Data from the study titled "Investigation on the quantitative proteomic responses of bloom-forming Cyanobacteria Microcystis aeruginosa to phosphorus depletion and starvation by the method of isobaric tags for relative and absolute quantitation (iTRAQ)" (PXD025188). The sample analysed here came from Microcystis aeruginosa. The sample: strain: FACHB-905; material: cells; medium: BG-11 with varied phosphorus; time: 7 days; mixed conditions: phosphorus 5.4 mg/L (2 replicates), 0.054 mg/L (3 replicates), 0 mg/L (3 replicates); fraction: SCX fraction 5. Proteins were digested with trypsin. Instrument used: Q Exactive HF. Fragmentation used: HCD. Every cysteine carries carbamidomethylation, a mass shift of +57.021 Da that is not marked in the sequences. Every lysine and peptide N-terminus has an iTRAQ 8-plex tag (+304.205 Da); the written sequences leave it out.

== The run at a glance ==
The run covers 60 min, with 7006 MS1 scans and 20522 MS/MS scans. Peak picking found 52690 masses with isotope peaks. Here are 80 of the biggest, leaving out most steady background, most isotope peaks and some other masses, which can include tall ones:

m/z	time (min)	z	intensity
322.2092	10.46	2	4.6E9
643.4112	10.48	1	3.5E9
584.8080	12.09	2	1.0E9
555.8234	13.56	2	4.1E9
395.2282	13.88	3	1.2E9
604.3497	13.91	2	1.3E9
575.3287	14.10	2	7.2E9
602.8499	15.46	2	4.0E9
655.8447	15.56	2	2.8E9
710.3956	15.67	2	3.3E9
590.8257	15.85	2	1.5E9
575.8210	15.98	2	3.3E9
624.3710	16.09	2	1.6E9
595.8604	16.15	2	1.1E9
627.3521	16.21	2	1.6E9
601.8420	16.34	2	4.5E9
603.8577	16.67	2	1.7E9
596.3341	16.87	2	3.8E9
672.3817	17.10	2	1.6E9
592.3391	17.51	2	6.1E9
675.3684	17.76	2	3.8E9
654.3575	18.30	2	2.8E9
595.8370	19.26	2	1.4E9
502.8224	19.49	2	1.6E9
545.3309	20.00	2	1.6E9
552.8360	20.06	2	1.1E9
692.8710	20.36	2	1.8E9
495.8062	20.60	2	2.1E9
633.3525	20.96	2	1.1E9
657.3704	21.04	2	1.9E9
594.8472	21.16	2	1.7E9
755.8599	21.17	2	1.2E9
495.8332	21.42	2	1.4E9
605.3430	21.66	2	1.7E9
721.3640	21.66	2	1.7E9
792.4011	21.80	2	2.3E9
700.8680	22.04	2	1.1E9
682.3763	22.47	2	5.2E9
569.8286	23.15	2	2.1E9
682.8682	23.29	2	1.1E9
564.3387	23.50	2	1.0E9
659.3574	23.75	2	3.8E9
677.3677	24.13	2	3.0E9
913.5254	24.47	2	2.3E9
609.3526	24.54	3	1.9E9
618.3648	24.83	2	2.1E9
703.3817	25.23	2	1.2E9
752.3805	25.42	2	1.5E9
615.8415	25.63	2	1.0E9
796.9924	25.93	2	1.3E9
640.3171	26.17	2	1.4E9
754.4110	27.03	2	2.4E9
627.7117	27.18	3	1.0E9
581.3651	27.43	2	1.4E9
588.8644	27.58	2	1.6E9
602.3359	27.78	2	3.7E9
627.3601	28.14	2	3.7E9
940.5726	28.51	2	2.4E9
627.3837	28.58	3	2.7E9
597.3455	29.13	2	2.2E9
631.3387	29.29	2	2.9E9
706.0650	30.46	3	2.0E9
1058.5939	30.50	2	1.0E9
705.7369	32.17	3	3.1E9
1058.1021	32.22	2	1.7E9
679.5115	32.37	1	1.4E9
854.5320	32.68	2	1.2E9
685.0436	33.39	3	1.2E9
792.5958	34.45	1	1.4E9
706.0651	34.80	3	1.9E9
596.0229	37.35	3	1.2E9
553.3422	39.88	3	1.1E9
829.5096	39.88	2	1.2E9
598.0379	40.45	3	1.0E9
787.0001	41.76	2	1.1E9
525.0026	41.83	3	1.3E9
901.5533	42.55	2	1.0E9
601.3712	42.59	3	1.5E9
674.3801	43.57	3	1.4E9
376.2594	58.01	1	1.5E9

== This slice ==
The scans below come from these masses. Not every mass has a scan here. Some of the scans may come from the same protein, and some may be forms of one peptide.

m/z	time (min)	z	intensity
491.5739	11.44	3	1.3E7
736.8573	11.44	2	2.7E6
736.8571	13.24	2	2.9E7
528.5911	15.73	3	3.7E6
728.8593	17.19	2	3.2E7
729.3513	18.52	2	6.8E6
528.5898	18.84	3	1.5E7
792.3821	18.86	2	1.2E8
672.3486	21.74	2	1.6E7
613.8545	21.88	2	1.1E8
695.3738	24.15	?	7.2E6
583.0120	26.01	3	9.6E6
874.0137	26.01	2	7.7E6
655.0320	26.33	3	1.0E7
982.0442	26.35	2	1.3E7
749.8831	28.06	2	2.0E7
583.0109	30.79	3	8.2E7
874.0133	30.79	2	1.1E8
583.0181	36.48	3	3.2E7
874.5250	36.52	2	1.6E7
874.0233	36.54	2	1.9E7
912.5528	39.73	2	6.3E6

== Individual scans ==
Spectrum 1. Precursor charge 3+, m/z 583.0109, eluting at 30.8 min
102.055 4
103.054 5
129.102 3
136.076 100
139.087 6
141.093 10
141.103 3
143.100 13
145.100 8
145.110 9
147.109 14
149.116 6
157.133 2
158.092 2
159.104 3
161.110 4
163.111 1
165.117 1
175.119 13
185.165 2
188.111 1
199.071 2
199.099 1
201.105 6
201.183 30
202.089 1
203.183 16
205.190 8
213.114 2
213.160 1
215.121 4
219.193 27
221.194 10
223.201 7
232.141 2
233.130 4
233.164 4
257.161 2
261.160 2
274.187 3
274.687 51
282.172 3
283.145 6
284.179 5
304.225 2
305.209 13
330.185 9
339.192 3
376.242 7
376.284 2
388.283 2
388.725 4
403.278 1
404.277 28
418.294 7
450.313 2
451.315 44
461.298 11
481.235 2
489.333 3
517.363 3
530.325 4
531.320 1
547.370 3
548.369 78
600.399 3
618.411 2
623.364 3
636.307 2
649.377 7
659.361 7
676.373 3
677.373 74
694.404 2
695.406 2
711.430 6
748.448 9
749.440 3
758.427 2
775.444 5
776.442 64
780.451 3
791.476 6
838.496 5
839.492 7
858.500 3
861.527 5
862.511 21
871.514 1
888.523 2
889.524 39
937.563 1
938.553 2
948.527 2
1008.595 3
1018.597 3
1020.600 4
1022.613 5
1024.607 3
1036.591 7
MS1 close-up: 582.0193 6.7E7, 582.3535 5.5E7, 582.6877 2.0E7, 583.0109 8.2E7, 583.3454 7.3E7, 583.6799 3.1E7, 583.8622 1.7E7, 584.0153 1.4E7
Top candidate: VGSEVLFYPK [99%]
Protein: S-adenosylmethionine:tRNA ribosyltransferase-isomerase (queA, B0JJ10)
Annotation: 451.315 [y1]; 548.369 [y2]; 274.687 [y2++]; 711.430 [y3]; 858.500 [y4]; 404.277 [b1]; 461.298 [b2]; 677.373 [b4]; 776.442 [b5]; 889.524 [b6]; 1036.591 [b7]; 694.404 [y3-NH3]; 530.325 [b3-H2O]; 659.361 [b4-H2O]; 758.427 [b5-H2O]; 871.514 [b6-H2O]; 376.284 [a1]; 649.377 [a4]; 748.448 [a5]; 861.527 [a6]; 1008.595 [a7]; 185.165 [internal-VL-CO]; 213.160 [internal-VL]; 233.164 [internal-LF-CO]; 261.160 [internal-LF]; 102.055 [imm(E)]; 136.076 [imm(Y)]; 305.209 [intact tag]
Probable second peptide in the scan: LVTYGVLAGDK (3+, m/z 582.02): 517.363 [b2]; 618.411 [b3]; 623.364 [y3]; 838.496 [b5]; 937.563 [b6]

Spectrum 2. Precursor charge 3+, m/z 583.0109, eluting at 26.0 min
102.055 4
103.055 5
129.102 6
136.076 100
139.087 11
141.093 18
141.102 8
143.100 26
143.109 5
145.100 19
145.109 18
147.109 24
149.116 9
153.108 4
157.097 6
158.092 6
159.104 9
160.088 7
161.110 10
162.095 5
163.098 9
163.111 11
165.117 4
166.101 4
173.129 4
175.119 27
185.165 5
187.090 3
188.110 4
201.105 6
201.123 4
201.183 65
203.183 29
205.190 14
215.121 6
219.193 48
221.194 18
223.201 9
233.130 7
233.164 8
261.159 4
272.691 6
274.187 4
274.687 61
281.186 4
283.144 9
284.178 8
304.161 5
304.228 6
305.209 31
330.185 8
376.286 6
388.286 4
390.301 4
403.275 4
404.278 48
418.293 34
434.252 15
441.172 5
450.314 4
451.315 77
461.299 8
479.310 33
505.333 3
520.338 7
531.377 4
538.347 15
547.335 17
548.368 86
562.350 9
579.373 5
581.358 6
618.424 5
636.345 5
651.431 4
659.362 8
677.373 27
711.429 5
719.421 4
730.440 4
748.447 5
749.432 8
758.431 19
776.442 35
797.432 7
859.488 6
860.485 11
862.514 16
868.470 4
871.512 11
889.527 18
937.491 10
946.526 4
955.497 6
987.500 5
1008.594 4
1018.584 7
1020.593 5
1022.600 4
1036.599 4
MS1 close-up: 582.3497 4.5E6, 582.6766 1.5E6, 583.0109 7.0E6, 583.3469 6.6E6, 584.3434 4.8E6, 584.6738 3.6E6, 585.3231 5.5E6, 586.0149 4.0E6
Same precursor as scan 1, but 5 min earlier. Recurring here: that scan's b4, b5, b6, b7, y1, y2, y2++ and y3.
Top candidate: VGSEVLFYPK [99%]
Protein: S-adenosylmethionine:tRNA ribosyltransferase-isomerase (queA, B0JJ10)
Annotation: 451.315 [y1]; 548.368 [y2]; 274.687 [y2++]; 711.429 [y3]; 404.278 [b1]; 461.299 [b2]; 677.373 [b4]; 776.442 [b5]; 889.527 [b6]; 1036.599 [b7]; 659.362 [b4-H2O]; 758.431 [b5-H2O]; 871.512 [b6-H2O]; 1018.584 [b7-H2O]; 376.286 [a1]; 520.338 [a3]; 748.447 [a5]; 1008.594 [a7]; 102.055 [imm(E)]; 136.076 [imm(Y)]; 305.209 [intact tag]

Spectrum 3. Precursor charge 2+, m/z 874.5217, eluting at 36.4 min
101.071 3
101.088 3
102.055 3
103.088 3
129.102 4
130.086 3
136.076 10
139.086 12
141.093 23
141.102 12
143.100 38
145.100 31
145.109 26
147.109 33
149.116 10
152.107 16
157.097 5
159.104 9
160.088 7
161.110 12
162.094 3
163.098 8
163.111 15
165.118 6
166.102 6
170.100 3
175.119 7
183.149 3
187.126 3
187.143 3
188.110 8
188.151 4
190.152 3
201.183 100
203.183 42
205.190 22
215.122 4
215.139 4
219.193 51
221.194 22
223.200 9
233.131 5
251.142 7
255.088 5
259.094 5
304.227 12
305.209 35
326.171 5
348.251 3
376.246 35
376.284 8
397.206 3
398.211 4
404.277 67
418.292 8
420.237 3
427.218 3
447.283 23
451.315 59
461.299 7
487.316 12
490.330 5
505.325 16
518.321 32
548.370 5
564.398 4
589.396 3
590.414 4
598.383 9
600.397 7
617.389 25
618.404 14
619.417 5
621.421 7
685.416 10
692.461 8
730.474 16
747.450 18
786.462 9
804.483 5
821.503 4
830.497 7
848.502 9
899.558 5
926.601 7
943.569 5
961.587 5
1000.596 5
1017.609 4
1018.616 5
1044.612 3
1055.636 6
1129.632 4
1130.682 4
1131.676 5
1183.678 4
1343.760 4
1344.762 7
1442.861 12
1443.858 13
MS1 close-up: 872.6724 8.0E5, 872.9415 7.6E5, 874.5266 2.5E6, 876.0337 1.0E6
Top candidate: VTLETLTSFK as its M+1 isotope [99%]
Protein: Delta-aminolevulinic acid dehydratase (hemB, B0JQT0)
Annotation: 451.315 [y1]; 598.383 [y2]; 685.416 [y3]; 786.462 [y4]; 899.558 [y5]; 1000.596 [y6]; 1129.632 [y7]; 1343.760 [y9]; 404.277 [b1]; 505.325 [b2]; 618.404 [b3]; 747.450 [b4]; 848.502 [b5]; 961.587 [b6]; 487.316 [b2-H2O]; 600.397 [b3-H2O]; 830.497 [b5-H2O]; 943.569 [b6-H2O]; 1044.612 [b7-H2O]; 376.284 [a1]; 590.414 [a3]; 102.055 [imm(E)]; 305.209 [intact tag]; 1344.762 [y9 iso1]

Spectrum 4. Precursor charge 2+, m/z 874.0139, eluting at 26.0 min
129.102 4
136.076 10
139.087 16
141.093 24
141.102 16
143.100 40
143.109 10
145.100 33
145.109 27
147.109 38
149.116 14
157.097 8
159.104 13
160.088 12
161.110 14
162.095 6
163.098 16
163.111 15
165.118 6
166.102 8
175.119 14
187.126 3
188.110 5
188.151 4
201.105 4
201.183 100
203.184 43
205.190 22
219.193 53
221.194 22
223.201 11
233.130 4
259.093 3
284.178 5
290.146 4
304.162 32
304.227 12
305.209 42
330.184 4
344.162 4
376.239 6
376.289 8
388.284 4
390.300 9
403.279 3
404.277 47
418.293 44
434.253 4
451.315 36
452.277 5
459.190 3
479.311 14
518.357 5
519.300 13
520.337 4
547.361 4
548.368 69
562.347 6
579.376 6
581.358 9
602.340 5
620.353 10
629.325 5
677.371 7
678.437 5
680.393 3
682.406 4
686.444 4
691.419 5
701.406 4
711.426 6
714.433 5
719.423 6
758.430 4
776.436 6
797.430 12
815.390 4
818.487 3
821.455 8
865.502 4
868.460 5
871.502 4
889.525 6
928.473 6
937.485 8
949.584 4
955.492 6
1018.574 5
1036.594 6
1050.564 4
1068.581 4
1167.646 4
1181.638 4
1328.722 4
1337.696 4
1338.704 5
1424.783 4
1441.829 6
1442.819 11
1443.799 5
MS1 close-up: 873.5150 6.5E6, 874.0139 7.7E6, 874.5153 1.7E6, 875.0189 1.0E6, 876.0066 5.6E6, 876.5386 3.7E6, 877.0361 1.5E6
Same neutral mass as scan 1, in a different charge state, but 5 min earlier. Shared peaks include that scan's b1, b4, b5, b6, b7, y1, y2 and y3.
Top candidate: VGSEVLFYPK [90%]
Protein: S-adenosylmethionine:tRNA ribosyltransferase-isomerase (queA, B0JJ10)
Annotation: 451.315 [y1]; 548.368 [y2]; 711.426 [y3]; 404.277 [b1]; 677.371 [b4]; 776.436 [b5]; 889.525 [b6]; 1036.594 [b7]; 758.430 [b5-H2O]; 871.502 [b6-H2O]; 1018.574 [b7-H2O]; 1181.638 [b8-H2O]; 376.289 [a1]; 520.337 [a3]; 865.502 [precursor-NH3++]; 136.076 [imm(Y)]; 305.209 [intact tag]
Probable second peptide in the scan: IYTDASIVQK (2+, m/z 873.52): 579.376 [y2]; 581.358 [b2]; 678.437 [y3]; 682.406 [b3]; 797.430 [b4]; 868.460 [b5]; 955.492 [b6]; 1068.581 [b7]; 1167.646 [b8]; 1328.722 [y9]

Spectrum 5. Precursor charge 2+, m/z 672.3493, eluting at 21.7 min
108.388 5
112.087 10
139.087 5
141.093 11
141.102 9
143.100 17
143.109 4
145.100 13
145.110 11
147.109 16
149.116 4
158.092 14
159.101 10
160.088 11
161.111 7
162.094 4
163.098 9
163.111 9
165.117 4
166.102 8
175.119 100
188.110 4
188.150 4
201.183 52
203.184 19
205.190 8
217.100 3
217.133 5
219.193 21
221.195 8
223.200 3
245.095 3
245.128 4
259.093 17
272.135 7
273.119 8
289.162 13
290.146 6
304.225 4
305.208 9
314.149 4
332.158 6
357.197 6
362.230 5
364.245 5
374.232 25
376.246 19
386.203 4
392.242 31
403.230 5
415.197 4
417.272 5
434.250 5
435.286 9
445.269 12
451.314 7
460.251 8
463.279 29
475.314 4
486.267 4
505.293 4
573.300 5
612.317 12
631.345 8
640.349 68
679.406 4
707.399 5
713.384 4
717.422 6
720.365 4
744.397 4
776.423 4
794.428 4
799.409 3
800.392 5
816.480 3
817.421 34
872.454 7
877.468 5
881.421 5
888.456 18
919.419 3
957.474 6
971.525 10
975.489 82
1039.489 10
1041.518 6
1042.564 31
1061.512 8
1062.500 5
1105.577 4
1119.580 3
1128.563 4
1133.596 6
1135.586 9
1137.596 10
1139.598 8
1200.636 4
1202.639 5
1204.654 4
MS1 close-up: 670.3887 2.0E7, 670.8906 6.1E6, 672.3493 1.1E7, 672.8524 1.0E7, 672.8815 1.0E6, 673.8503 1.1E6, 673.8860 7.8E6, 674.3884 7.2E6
Top candidate: SAPFSM[Oxidation]IDR [99%]
Protein: Sulfolipid biosynthesis protein (MAE_49250, B0JW04)
Annotation: 175.119 [y1]; 290.146 [y2]; 403.230 [y3]; 881.421 [y7]; 392.242 [b1]; 463.279 [b2]; 707.399 [b4]; 794.428 [b5]; 158.092 [y1-NH3]; 272.135 [y2-H2O]; 273.119 [y2-NH3]; 386.203 [y3-NH3]; 486.267 [y4-CH4SO]; 573.300 [y5-CH4SO]; 720.365 [y6-CH4SO]; 817.421 [y7-CH4SO]; 888.456 [y8-CH4SO]; 445.269 [b2-H2O]; 776.423 [b5-H2O]; 877.468 [b6-CH4SO]; 1105.577 [b8-CH4SO]; 364.245 [a1]; 435.286 [a2]; 679.406 [a4]; 640.349 [precursor-CH4SO++]; 314.149 [internal-PFS-H2O]; 332.158 [internal-PFS]; 112.087 [imm(R-NH3)]

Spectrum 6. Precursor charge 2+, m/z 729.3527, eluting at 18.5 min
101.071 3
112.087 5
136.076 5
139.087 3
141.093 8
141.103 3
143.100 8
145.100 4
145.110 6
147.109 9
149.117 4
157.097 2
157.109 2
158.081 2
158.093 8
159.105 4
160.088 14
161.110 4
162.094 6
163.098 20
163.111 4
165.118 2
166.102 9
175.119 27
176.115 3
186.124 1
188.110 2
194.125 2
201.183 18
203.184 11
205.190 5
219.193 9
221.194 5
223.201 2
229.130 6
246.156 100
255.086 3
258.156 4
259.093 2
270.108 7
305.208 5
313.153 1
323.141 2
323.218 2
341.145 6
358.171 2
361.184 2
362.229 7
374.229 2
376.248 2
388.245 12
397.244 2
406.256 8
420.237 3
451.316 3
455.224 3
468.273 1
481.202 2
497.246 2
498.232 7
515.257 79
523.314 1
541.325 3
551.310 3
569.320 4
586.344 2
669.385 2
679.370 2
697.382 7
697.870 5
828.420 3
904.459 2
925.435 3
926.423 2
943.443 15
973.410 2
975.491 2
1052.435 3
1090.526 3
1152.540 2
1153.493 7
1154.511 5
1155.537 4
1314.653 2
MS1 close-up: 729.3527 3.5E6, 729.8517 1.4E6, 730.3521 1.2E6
Top candidate: TYQMDPGN[Deamidated]AR [99%]
Protein: Delta-aminolevulinic acid dehydratase (hemB, B0JQT0)
Annotation: 175.119 [y1]; 246.156 [y2]; 361.184 [y3]; 515.257 [y5]; 1052.435 [y9]; 406.256 [b1]; 569.320 [b2]; 697.382 [b3]; 828.420 [b4]; 943.443 [b5]; 157.109 [y1-H2O]; 158.093 [y1-NH3]; 229.130 [y2-NH3]; 498.232 [y5-NH3]; 551.310 [b2-H2O]; 679.370 [b3-H2O]; 925.435 [b5-H2O]; 926.423 [b5-NH3]; 541.325 [a2]; 669.385 [a3]; 270.108 [internal-DPG]; 341.145 [internal-PGN[Deamidated]A]; 101.071 [imm(Q)]; 112.087 [imm(R-NH3)]; 136.076 [imm(Y)]

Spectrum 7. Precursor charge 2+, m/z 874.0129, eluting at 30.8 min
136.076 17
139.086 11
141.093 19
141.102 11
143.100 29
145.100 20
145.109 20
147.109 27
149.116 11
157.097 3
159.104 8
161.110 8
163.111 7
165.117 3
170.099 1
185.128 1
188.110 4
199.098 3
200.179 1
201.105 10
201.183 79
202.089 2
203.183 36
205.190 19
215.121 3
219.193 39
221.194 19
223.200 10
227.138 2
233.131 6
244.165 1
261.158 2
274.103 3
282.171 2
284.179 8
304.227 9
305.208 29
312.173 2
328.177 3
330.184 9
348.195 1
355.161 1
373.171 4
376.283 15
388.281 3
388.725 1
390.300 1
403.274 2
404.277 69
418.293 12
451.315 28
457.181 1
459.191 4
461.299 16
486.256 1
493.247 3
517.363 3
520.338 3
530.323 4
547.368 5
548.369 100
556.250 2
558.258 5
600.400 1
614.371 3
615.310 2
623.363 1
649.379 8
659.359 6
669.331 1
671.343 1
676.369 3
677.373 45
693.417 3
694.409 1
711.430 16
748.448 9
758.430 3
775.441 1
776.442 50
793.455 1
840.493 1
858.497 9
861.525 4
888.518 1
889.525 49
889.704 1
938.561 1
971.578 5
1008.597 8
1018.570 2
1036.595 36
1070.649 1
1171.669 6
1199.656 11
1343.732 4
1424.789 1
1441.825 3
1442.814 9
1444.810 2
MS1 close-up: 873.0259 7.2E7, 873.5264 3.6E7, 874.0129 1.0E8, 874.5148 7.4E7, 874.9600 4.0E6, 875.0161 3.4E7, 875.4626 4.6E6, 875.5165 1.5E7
The same neutral mass as scan 1, in a different charge state and at about the same time. Shared peaks include that scan's b4, b5, b6, b7, y1, y2, y3 and y4.
Top candidate: VGSEVLFYPK [99%]
Protein: S-adenosylmethionine:tRNA ribosyltransferase-isomerase (queA, B0JJ10)
Annotation: 451.315 [y1]; 548.369 [y2]; 711.430 [y3]; 858.497 [y4]; 971.578 [y5]; 1070.649 [y6]; 1343.732 [y9]; 404.277 [b1]; 461.299 [b2]; 677.373 [b4]; 776.442 [b5]; 889.525 [b6]; 1036.595 [b7]; 1199.656 [b8]; 693.417 [y3-H2O]; 694.409 [y3-NH3]; 530.323 [b3-H2O]; 659.359 [b4-H2O]; 758.430 [b5-H2O]; 1018.570 [b7-H2O]; 376.283 [a1]; 520.338 [a3]; 649.379 [a4]; 748.448 [a5]; 861.525 [a6]; 1008.597 [a7]; 261.158 [internal-LF]; 274.103 [internal-GSE]; 373.171 [internal-GSEV]; 136.076 [imm(Y)]; 305.208 [intact tag]

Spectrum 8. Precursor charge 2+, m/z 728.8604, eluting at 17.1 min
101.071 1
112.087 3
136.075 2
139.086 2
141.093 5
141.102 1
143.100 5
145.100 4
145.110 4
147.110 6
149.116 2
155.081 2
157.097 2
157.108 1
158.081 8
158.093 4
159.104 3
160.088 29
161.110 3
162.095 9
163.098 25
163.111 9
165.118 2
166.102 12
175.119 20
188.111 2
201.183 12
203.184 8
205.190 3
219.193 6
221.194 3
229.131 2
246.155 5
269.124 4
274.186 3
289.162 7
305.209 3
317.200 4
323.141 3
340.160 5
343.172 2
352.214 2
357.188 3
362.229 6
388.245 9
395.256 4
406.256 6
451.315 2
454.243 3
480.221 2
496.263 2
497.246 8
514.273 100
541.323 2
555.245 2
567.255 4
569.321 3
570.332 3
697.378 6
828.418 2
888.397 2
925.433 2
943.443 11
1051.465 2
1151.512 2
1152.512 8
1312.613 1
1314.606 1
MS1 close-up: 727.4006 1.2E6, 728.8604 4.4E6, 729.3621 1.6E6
Compared with scan 6, the neutral mass is about 0.98 Da lighter. The peaks in common include that scan's b1, b2, b3, b4, b5, y1 and y2. Shifted by that mass: that scan's y5 to 514.273, y9 to 1051.465.
Top candidate: TYQMDPGNAR [99%]
Protein: Delta-aminolevulinic acid dehydratase (hemB, B0JQT0)
Annotation: 175.119 [y1]; 246.155 [y2]; 514.273 [y5]; 888.397 [y8]; 1051.465 [y9]; 406.256 [b1]; 569.321 [b2]; 697.378 [b3]; 828.418 [b4]; 943.443 [b5]; 157.108 [y1-H2O]; 158.093 [y1-NH3]; 229.131 [y2-NH3]; 343.172 [y3-NH3]; 497.246 [y5-NH3]; 925.433 [b5-H2O]; 541.323 [a2]; 155.081 [internal-PG]; 269.124 [internal-PGN]; 340.160 [internal-PGNA]; 101.071 [imm(Q)]; 112.087 [imm(R-NH3)]; 136.075 [imm(Y)]; 305.209 [intact tag]

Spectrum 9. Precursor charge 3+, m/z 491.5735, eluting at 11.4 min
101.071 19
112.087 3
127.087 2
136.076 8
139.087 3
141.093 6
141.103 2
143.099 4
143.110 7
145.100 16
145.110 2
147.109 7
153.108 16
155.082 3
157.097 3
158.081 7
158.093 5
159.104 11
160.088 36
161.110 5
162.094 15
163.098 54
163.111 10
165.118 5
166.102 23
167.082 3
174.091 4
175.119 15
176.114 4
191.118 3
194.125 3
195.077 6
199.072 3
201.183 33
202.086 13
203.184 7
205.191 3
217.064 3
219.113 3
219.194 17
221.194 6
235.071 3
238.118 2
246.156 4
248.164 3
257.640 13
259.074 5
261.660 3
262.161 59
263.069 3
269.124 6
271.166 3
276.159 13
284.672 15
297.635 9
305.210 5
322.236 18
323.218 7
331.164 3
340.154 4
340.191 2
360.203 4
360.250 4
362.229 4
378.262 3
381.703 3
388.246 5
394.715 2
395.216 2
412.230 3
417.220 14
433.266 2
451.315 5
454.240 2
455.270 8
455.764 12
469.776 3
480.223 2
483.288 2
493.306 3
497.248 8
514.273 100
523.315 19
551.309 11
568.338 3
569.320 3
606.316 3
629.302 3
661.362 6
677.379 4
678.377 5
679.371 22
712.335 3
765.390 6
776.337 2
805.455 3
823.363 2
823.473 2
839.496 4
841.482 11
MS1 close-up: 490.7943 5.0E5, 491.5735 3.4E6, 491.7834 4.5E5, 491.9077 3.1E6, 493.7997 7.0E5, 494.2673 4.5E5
Relative to scan 8, this peptide measures about 15.99 Da heavier. The peaks in common include that scan's b2, y1, y2 and y5.
Top candidate: TYQM[Oxidation]DPGNAR [99%]
Protein: Delta-aminolevulinic acid dehydratase (hemB, B0JQT0)
Annotation: 175.119 [y1]; 246.156 [y2]; 360.203 [y3]; 417.220 [y4]; 514.273 [y5]; 257.640 [y5++]; 629.302 [y6]; 776.337 [y7]; 569.320 [b2]; 158.093 [y1-NH3]; 497.248 [y5-NH3]; 712.335 [y7-CH4SO]; 551.309 [b2-H2O]; 679.371 [b3-H2O]; 378.262 [a1]; 269.124 [internal-PGN]; 101.071 [imm(Q)]; 112.087 [imm(R-NH3)]; 136.076 [imm(Y)]

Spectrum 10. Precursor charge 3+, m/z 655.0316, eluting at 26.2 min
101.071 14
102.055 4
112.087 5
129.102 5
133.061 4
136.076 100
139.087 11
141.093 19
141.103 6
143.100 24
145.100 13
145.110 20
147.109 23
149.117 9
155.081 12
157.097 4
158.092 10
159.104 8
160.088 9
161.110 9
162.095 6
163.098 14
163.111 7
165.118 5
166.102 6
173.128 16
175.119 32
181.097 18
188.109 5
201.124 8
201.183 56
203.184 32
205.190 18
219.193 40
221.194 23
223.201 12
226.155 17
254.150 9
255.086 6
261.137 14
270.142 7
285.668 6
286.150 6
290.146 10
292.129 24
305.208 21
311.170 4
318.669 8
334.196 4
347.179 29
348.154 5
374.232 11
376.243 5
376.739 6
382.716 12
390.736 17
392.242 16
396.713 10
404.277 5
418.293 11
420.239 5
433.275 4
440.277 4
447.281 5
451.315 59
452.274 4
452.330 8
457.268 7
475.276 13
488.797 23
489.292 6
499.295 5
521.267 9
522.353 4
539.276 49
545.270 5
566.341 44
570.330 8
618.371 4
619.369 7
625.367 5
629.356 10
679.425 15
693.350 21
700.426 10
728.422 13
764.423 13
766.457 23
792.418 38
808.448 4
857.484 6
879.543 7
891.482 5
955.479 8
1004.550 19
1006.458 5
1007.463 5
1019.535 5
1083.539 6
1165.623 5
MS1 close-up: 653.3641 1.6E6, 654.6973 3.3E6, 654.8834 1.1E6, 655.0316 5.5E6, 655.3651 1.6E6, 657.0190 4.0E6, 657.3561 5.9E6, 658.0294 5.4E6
Top candidate: SM[Oxidation]PGVYQLSIDK as its M+1 isotope [99%]
Protein: Delta-aminolevulinic acid dehydratase (hemB, B0JQT0)
Annotation: 451.315 [y1]; 566.341 [y2]; 679.425 [y3]; 766.457 [y4]; 879.543 [y5]; 440.277 [y5++]; 475.276 [y10+++]; 392.242 [b1]; 539.276 [b2]; 693.350 [b4]; 792.418 [b5]; 955.479 [b6]; 1083.539 [b7]; 521.267 [b2-H2O]; 629.356 [b4-CH4SO]; 728.422 [b5-CH4SO]; 891.482 [b6-CH4SO]; 1019.535 [b7-CH4SO]; 764.423 [a5]; 254.150 [internal-PGV]; 545.270 [internal-PGVYQ]; 101.071 [imm(Q)]; 136.076 [imm(Y)]; 305.208 [intact tag]

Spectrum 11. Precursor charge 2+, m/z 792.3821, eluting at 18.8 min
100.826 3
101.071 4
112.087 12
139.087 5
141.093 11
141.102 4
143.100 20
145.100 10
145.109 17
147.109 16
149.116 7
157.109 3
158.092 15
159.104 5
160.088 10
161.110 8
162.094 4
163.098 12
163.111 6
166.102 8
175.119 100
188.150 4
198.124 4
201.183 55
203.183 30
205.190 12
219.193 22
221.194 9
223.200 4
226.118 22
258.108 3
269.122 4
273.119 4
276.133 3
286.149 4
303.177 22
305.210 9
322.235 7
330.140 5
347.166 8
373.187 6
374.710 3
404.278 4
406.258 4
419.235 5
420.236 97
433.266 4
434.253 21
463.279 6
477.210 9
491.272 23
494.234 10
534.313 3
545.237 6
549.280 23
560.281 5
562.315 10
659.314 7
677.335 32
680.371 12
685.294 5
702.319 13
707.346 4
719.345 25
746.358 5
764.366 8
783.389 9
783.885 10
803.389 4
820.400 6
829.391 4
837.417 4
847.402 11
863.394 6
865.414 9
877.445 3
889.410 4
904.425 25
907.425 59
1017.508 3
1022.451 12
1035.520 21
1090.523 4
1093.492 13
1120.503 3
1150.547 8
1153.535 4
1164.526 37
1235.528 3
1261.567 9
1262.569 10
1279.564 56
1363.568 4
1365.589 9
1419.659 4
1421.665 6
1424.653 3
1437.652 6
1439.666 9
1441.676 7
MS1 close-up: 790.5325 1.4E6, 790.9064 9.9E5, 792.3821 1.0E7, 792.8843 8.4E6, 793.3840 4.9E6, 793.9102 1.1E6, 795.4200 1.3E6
Top candidate: DAADSTPQFGDR [99%]
Protein: Delta-aminolevulinic acid dehydratase (hemB, B0JQT0)
Annotation: 175.119 [y1]; 347.166 [y3]; 494.234 [y4]; 719.345 [y6]; 820.400 [y7]; 907.425 [y8]; 1022.451 [y9]; 1093.492 [y10]; 1164.526 [y11]; 420.236 [b1]; 491.272 [b2]; 562.315 [b3]; 677.335 [b4]; 764.366 [b5]; 865.414 [b6]; 1090.523 [b8]; 157.109 [y1-H2O]; 158.092 [y1-NH3]; 273.119 [y2-NH3]; 330.140 [y3-NH3]; 477.210 [y4-NH3]; 702.319 [y6-NH3]; 889.410 [y8-H2O]; 746.358 [b5-H2O]; 847.402 [b6-H2O]; 463.279 [a2]; 534.313 [a3]; 837.417 [a6]; 783.389 [precursor-H2O++]; 783.885 [precursor-NH3++]; 198.124 [internal-PQ-CO]; 226.118 [internal-PQ]; 258.108 [internal-AAD]; 276.133 [internal-QF]; 373.187 [internal-PQF]; 545.237 [internal-PQFGD]; 101.071 [imm(Q)]; 112.087 [imm(R-NH3)]; 305.210 [intact tag]
Probable second peptide in the scan: EDLSQFQEQR (2+, m/z 792.40): 303.177 [y2]; 549.280 [b2]; 560.281 [y4]; 707.346 [y5]; 1035.520 [y8]; 1150.547 [y9]

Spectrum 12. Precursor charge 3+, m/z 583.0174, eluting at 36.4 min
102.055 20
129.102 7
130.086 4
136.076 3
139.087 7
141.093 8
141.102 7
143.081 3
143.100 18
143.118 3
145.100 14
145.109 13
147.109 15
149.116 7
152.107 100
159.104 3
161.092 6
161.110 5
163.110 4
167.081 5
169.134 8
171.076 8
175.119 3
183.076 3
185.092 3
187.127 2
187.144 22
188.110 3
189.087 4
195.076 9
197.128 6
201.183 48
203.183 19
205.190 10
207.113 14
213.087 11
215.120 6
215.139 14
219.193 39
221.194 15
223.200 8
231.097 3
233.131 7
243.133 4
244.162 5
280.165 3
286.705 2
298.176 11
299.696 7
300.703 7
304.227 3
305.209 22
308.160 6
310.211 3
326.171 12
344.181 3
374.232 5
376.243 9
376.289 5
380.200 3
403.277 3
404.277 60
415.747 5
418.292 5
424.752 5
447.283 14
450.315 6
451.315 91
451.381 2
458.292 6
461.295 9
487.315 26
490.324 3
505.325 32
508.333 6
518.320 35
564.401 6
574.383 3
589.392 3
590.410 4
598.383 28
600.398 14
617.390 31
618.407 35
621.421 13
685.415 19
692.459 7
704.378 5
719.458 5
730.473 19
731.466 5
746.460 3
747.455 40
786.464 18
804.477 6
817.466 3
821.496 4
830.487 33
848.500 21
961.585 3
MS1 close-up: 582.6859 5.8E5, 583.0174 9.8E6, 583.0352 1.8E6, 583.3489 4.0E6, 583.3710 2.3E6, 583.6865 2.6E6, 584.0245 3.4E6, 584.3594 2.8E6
Top candidate: VTLETLTSFK [99%]
Protein: Delta-aminolevulinic acid dehydratase (hemB, B0JQT0)
Annotation: 451.315 [y1]; 598.383 [y2]; 299.696 [y2++]; 685.415 [y3]; 786.464 [y4]; 404.277 [b1]; 505.325 [b2]; 618.407 [b3]; 747.455 [b4]; 848.500 [b5]; 961.585 [b6]; 487.315 [b2-H2O]; 600.398 [b3-H2O]; 830.487 [b5-H2O]; 376.289 [a1]; 590.410 [a3]; 719.458 [a4]; 326.171 [internal-TLE-H2O]; 344.181 [internal-TLE]; 102.055 [imm(E)]; 305.209 [intact tag]

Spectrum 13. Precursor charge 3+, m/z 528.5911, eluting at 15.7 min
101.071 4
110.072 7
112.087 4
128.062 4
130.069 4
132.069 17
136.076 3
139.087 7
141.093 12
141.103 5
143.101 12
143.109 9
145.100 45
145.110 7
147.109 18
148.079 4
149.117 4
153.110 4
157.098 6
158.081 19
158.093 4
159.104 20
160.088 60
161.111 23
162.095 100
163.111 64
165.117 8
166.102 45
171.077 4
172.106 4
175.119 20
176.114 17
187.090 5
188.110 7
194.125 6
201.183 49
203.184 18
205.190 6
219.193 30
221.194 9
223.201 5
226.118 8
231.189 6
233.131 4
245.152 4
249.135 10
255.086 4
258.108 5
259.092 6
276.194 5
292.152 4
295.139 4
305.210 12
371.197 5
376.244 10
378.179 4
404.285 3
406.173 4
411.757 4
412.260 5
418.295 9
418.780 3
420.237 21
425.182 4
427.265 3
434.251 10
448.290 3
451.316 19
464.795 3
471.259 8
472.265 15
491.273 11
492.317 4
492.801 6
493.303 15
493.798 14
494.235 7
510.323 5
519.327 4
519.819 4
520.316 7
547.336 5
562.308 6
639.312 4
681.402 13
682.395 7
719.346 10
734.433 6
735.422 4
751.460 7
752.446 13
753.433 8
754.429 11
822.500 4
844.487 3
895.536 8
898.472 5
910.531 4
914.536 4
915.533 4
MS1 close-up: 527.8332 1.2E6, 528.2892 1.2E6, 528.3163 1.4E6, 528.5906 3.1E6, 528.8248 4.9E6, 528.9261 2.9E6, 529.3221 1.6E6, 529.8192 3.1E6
The same neutral mass as scan 11, in a different charge state, but 3 min earlier. Shared peaks include scan 11's b1, b2, b3, y1, y4 and y6.
Top candidate: DAADSTPQFGDR [90%]
Protein: Delta-aminolevulinic acid dehydratase (hemB, B0JQT0)
Annotation: 175.119 [y1]; 494.235 [y4]; 719.346 [y6]; 420.237 [b1]; 491.273 [b2]; 562.308 [b3]; 158.093 [y1-NH3]; 101.071 [imm(Q)]; 112.087 [imm(R-NH3)]; 305.210 [intact tag]

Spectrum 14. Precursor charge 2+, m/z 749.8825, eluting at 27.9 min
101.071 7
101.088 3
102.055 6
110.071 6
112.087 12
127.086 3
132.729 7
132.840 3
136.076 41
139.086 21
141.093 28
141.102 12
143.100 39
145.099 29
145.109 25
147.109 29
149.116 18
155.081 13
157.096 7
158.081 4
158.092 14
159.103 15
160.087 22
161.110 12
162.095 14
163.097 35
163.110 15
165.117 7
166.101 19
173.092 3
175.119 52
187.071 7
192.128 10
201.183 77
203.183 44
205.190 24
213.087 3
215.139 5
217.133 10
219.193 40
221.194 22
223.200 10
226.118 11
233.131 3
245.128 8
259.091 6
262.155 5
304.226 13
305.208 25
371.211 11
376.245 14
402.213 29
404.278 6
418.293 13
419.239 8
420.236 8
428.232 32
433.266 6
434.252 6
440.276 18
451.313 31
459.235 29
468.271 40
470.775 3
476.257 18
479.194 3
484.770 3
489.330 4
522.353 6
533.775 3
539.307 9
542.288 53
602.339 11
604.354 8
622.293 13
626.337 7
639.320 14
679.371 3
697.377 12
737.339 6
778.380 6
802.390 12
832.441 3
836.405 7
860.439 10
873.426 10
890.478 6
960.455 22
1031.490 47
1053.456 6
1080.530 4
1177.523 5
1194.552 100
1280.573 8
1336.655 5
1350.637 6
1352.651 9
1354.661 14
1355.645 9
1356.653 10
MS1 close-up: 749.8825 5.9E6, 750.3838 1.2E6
Top candidate: YASAYYGPFR [99%]
Protein: Delta-aminolevulinic acid dehydratase (hemB, B0JQT0)
Annotation: 175.119 [y1]; 419.239 [y3]; 476.257 [y4]; 639.320 [y5]; 802.390 [y6]; 873.426 [y7]; 960.455 [y8]; 1031.490 [y9]; 468.271 [b1]; 539.307 [b2]; 626.337 [b3]; 697.377 [b4]; 860.439 [b5]; 1080.530 [b7]; 158.092 [y1-NH3]; 402.213 [y3-NH3]; 459.235 [y4-NH3]; 622.293 [y5-NH3]; 679.371 [b4-H2O]; 440.276 [a1]; 832.441 [a5]; 112.087 [imm(R-NH3)]; 136.076 [imm(Y)]

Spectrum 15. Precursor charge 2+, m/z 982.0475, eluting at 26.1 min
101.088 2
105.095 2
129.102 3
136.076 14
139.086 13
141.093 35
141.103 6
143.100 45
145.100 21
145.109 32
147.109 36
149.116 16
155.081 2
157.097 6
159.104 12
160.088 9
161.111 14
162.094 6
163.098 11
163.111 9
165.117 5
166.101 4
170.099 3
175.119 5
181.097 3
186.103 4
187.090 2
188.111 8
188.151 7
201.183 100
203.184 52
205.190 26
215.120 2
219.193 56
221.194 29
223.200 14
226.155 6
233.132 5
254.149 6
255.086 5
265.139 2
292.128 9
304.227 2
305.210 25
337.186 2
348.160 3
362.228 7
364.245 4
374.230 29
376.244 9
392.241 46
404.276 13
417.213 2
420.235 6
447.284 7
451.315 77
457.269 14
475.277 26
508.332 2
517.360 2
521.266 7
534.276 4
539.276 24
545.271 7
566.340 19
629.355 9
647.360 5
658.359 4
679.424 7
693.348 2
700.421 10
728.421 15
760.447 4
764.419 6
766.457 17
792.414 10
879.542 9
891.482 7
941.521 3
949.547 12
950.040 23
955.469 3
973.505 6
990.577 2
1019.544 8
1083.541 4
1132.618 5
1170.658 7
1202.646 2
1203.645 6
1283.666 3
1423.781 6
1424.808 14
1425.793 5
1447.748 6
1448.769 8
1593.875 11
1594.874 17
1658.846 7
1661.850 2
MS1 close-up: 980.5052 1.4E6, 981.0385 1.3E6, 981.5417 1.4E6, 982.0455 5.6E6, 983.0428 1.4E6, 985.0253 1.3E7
Top candidate: SM[Oxidation]PGVYQLSIDK as its M+1 isotope [99%]
Protein: Delta-aminolevulinic acid dehydratase (hemB, B0JQT0)
Annotation: 451.315 [y1]; 566.340 [y2]; 679.424 [y3]; 766.457 [y4]; 879.542 [y5]; 1170.658 [y7]; 392.241 [b1]; 539.276 [b2]; 693.348 [b4]; 792.414 [b5]; 955.469 [b6]; 1083.541 [b7]; 990.577 [y6-NH3]; 475.277 [b2-CH4SO]; 521.266 [b2-H2O]; 629.355 [b4-CH4SO]; 728.421 [b5-CH4SO]; 891.482 [b6-CH4SO]; 1019.544 [b7-CH4SO]; 1132.618 [b8-CH4SO]; 364.245 [a1]; 764.419 [a5]; 254.149 [internal-PGV]; 417.213 [internal-PGVY]; 545.271 [internal-PGVYQ]; 136.076 [imm(Y)]; 305.210 [intact tag]

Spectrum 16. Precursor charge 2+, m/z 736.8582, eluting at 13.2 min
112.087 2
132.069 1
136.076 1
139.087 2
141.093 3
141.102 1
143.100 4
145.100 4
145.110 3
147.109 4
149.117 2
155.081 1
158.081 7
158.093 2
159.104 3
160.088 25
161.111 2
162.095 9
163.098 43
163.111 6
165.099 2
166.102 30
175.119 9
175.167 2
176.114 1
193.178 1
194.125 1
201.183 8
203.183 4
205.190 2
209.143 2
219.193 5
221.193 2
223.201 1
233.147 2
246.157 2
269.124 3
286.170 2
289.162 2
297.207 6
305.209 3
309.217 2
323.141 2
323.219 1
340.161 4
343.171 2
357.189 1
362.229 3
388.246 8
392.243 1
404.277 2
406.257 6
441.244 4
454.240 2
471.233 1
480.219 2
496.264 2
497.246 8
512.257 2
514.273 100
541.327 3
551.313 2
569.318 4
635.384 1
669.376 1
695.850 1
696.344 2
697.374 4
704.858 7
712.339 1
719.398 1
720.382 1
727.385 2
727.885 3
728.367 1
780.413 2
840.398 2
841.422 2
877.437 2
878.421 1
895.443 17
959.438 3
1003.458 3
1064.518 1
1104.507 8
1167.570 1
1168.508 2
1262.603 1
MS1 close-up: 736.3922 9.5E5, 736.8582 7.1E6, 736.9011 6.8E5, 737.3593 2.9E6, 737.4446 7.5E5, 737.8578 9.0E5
The same neutral mass as scan 9, in a different charge state, but 2 min later. Recurring here: scan 9's b2, y1, y2 and y5.
Top candidate: TYQM[Oxidation]DPGNAR [99%]
Protein: Delta-aminolevulinic acid dehydratase (hemB, B0JQT0)
Annotation: 175.119 [y1]; 246.157 [y2]; 514.273 [y5]; 406.257 [b1]; 569.318 [b2]; 697.374 [b3]; 959.438 [b5]; 158.093 [y1-NH3]; 343.171 [y3-NH3]; 497.246 [y5-NH3]; 1003.458 [y9-CH4SO]; 551.313 [b2-H2O]; 780.413 [b4-CH4SO]; 895.443 [b5-CH4SO]; 541.327 [a2]; 669.376 [a3]; 704.858 [precursor-CH4SO++]; 269.124 [internal-PGN]; 340.161 [internal-PGNA]; 112.087 [imm(R-NH3)]; 136.076 [imm(Y)]; 305.209 [intact tag]

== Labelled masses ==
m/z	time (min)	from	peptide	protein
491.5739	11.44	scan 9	TYQM[Oxidation]DPGNAR	hemB
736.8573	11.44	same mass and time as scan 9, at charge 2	TYQM[Oxidation]DPGNAR	hemB
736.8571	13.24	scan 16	TYQM[Oxidation]DPGNAR	hemB
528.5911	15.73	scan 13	DAADSTPQFGDR	hemB
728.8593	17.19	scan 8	TYQMDPGNAR	hemB
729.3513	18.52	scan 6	TYQMDPGN[Deamidated]AR	hemB
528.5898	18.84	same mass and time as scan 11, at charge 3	DAADSTPQFGDR	hemB
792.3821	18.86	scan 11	DAADSTPQFGDR	hemB
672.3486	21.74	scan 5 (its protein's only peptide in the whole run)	SAPFSM[Oxidation]IDR	Sulfolipid biosynthesis protein (B0JW04) (rests on one peptide)
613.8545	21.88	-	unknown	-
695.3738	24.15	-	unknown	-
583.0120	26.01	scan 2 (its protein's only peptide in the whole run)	VGSEVLFYPK	queA (rests on one peptide)
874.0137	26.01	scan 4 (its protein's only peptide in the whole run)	VGSEVLFYPK	queA (rests on one peptide)
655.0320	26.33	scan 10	SM[Oxidation]PGVYQLSIDK as its M+1 isotope	hemB
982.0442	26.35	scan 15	SM[Oxidation]PGVYQLSIDK as its M+1 isotope	hemB
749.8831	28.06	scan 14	YASAYYGPFR	hemB
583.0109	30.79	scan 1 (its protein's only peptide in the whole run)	VGSEVLFYPK	queA (rests on one peptide)
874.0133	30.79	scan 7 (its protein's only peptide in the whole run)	VGSEVLFYPK	queA (rests on one peptide)
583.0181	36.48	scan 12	VTLETLTSFK	hemB
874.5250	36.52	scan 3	VTLETLTSFK as its M+1 isotope	hemB
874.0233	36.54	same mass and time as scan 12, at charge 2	VTLETLTSFK	hemB
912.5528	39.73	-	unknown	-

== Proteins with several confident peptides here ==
- Scans 3, 6, 8, 9, 10, 11, 12, 13, 14, 15 and 16: 5 peptides of Delta-aminolevulinic acid dehydratase (hemB, B0JQT0). These scans cover residues 48-59, 199-220, 222-231 and 297-306 of its 328 residues.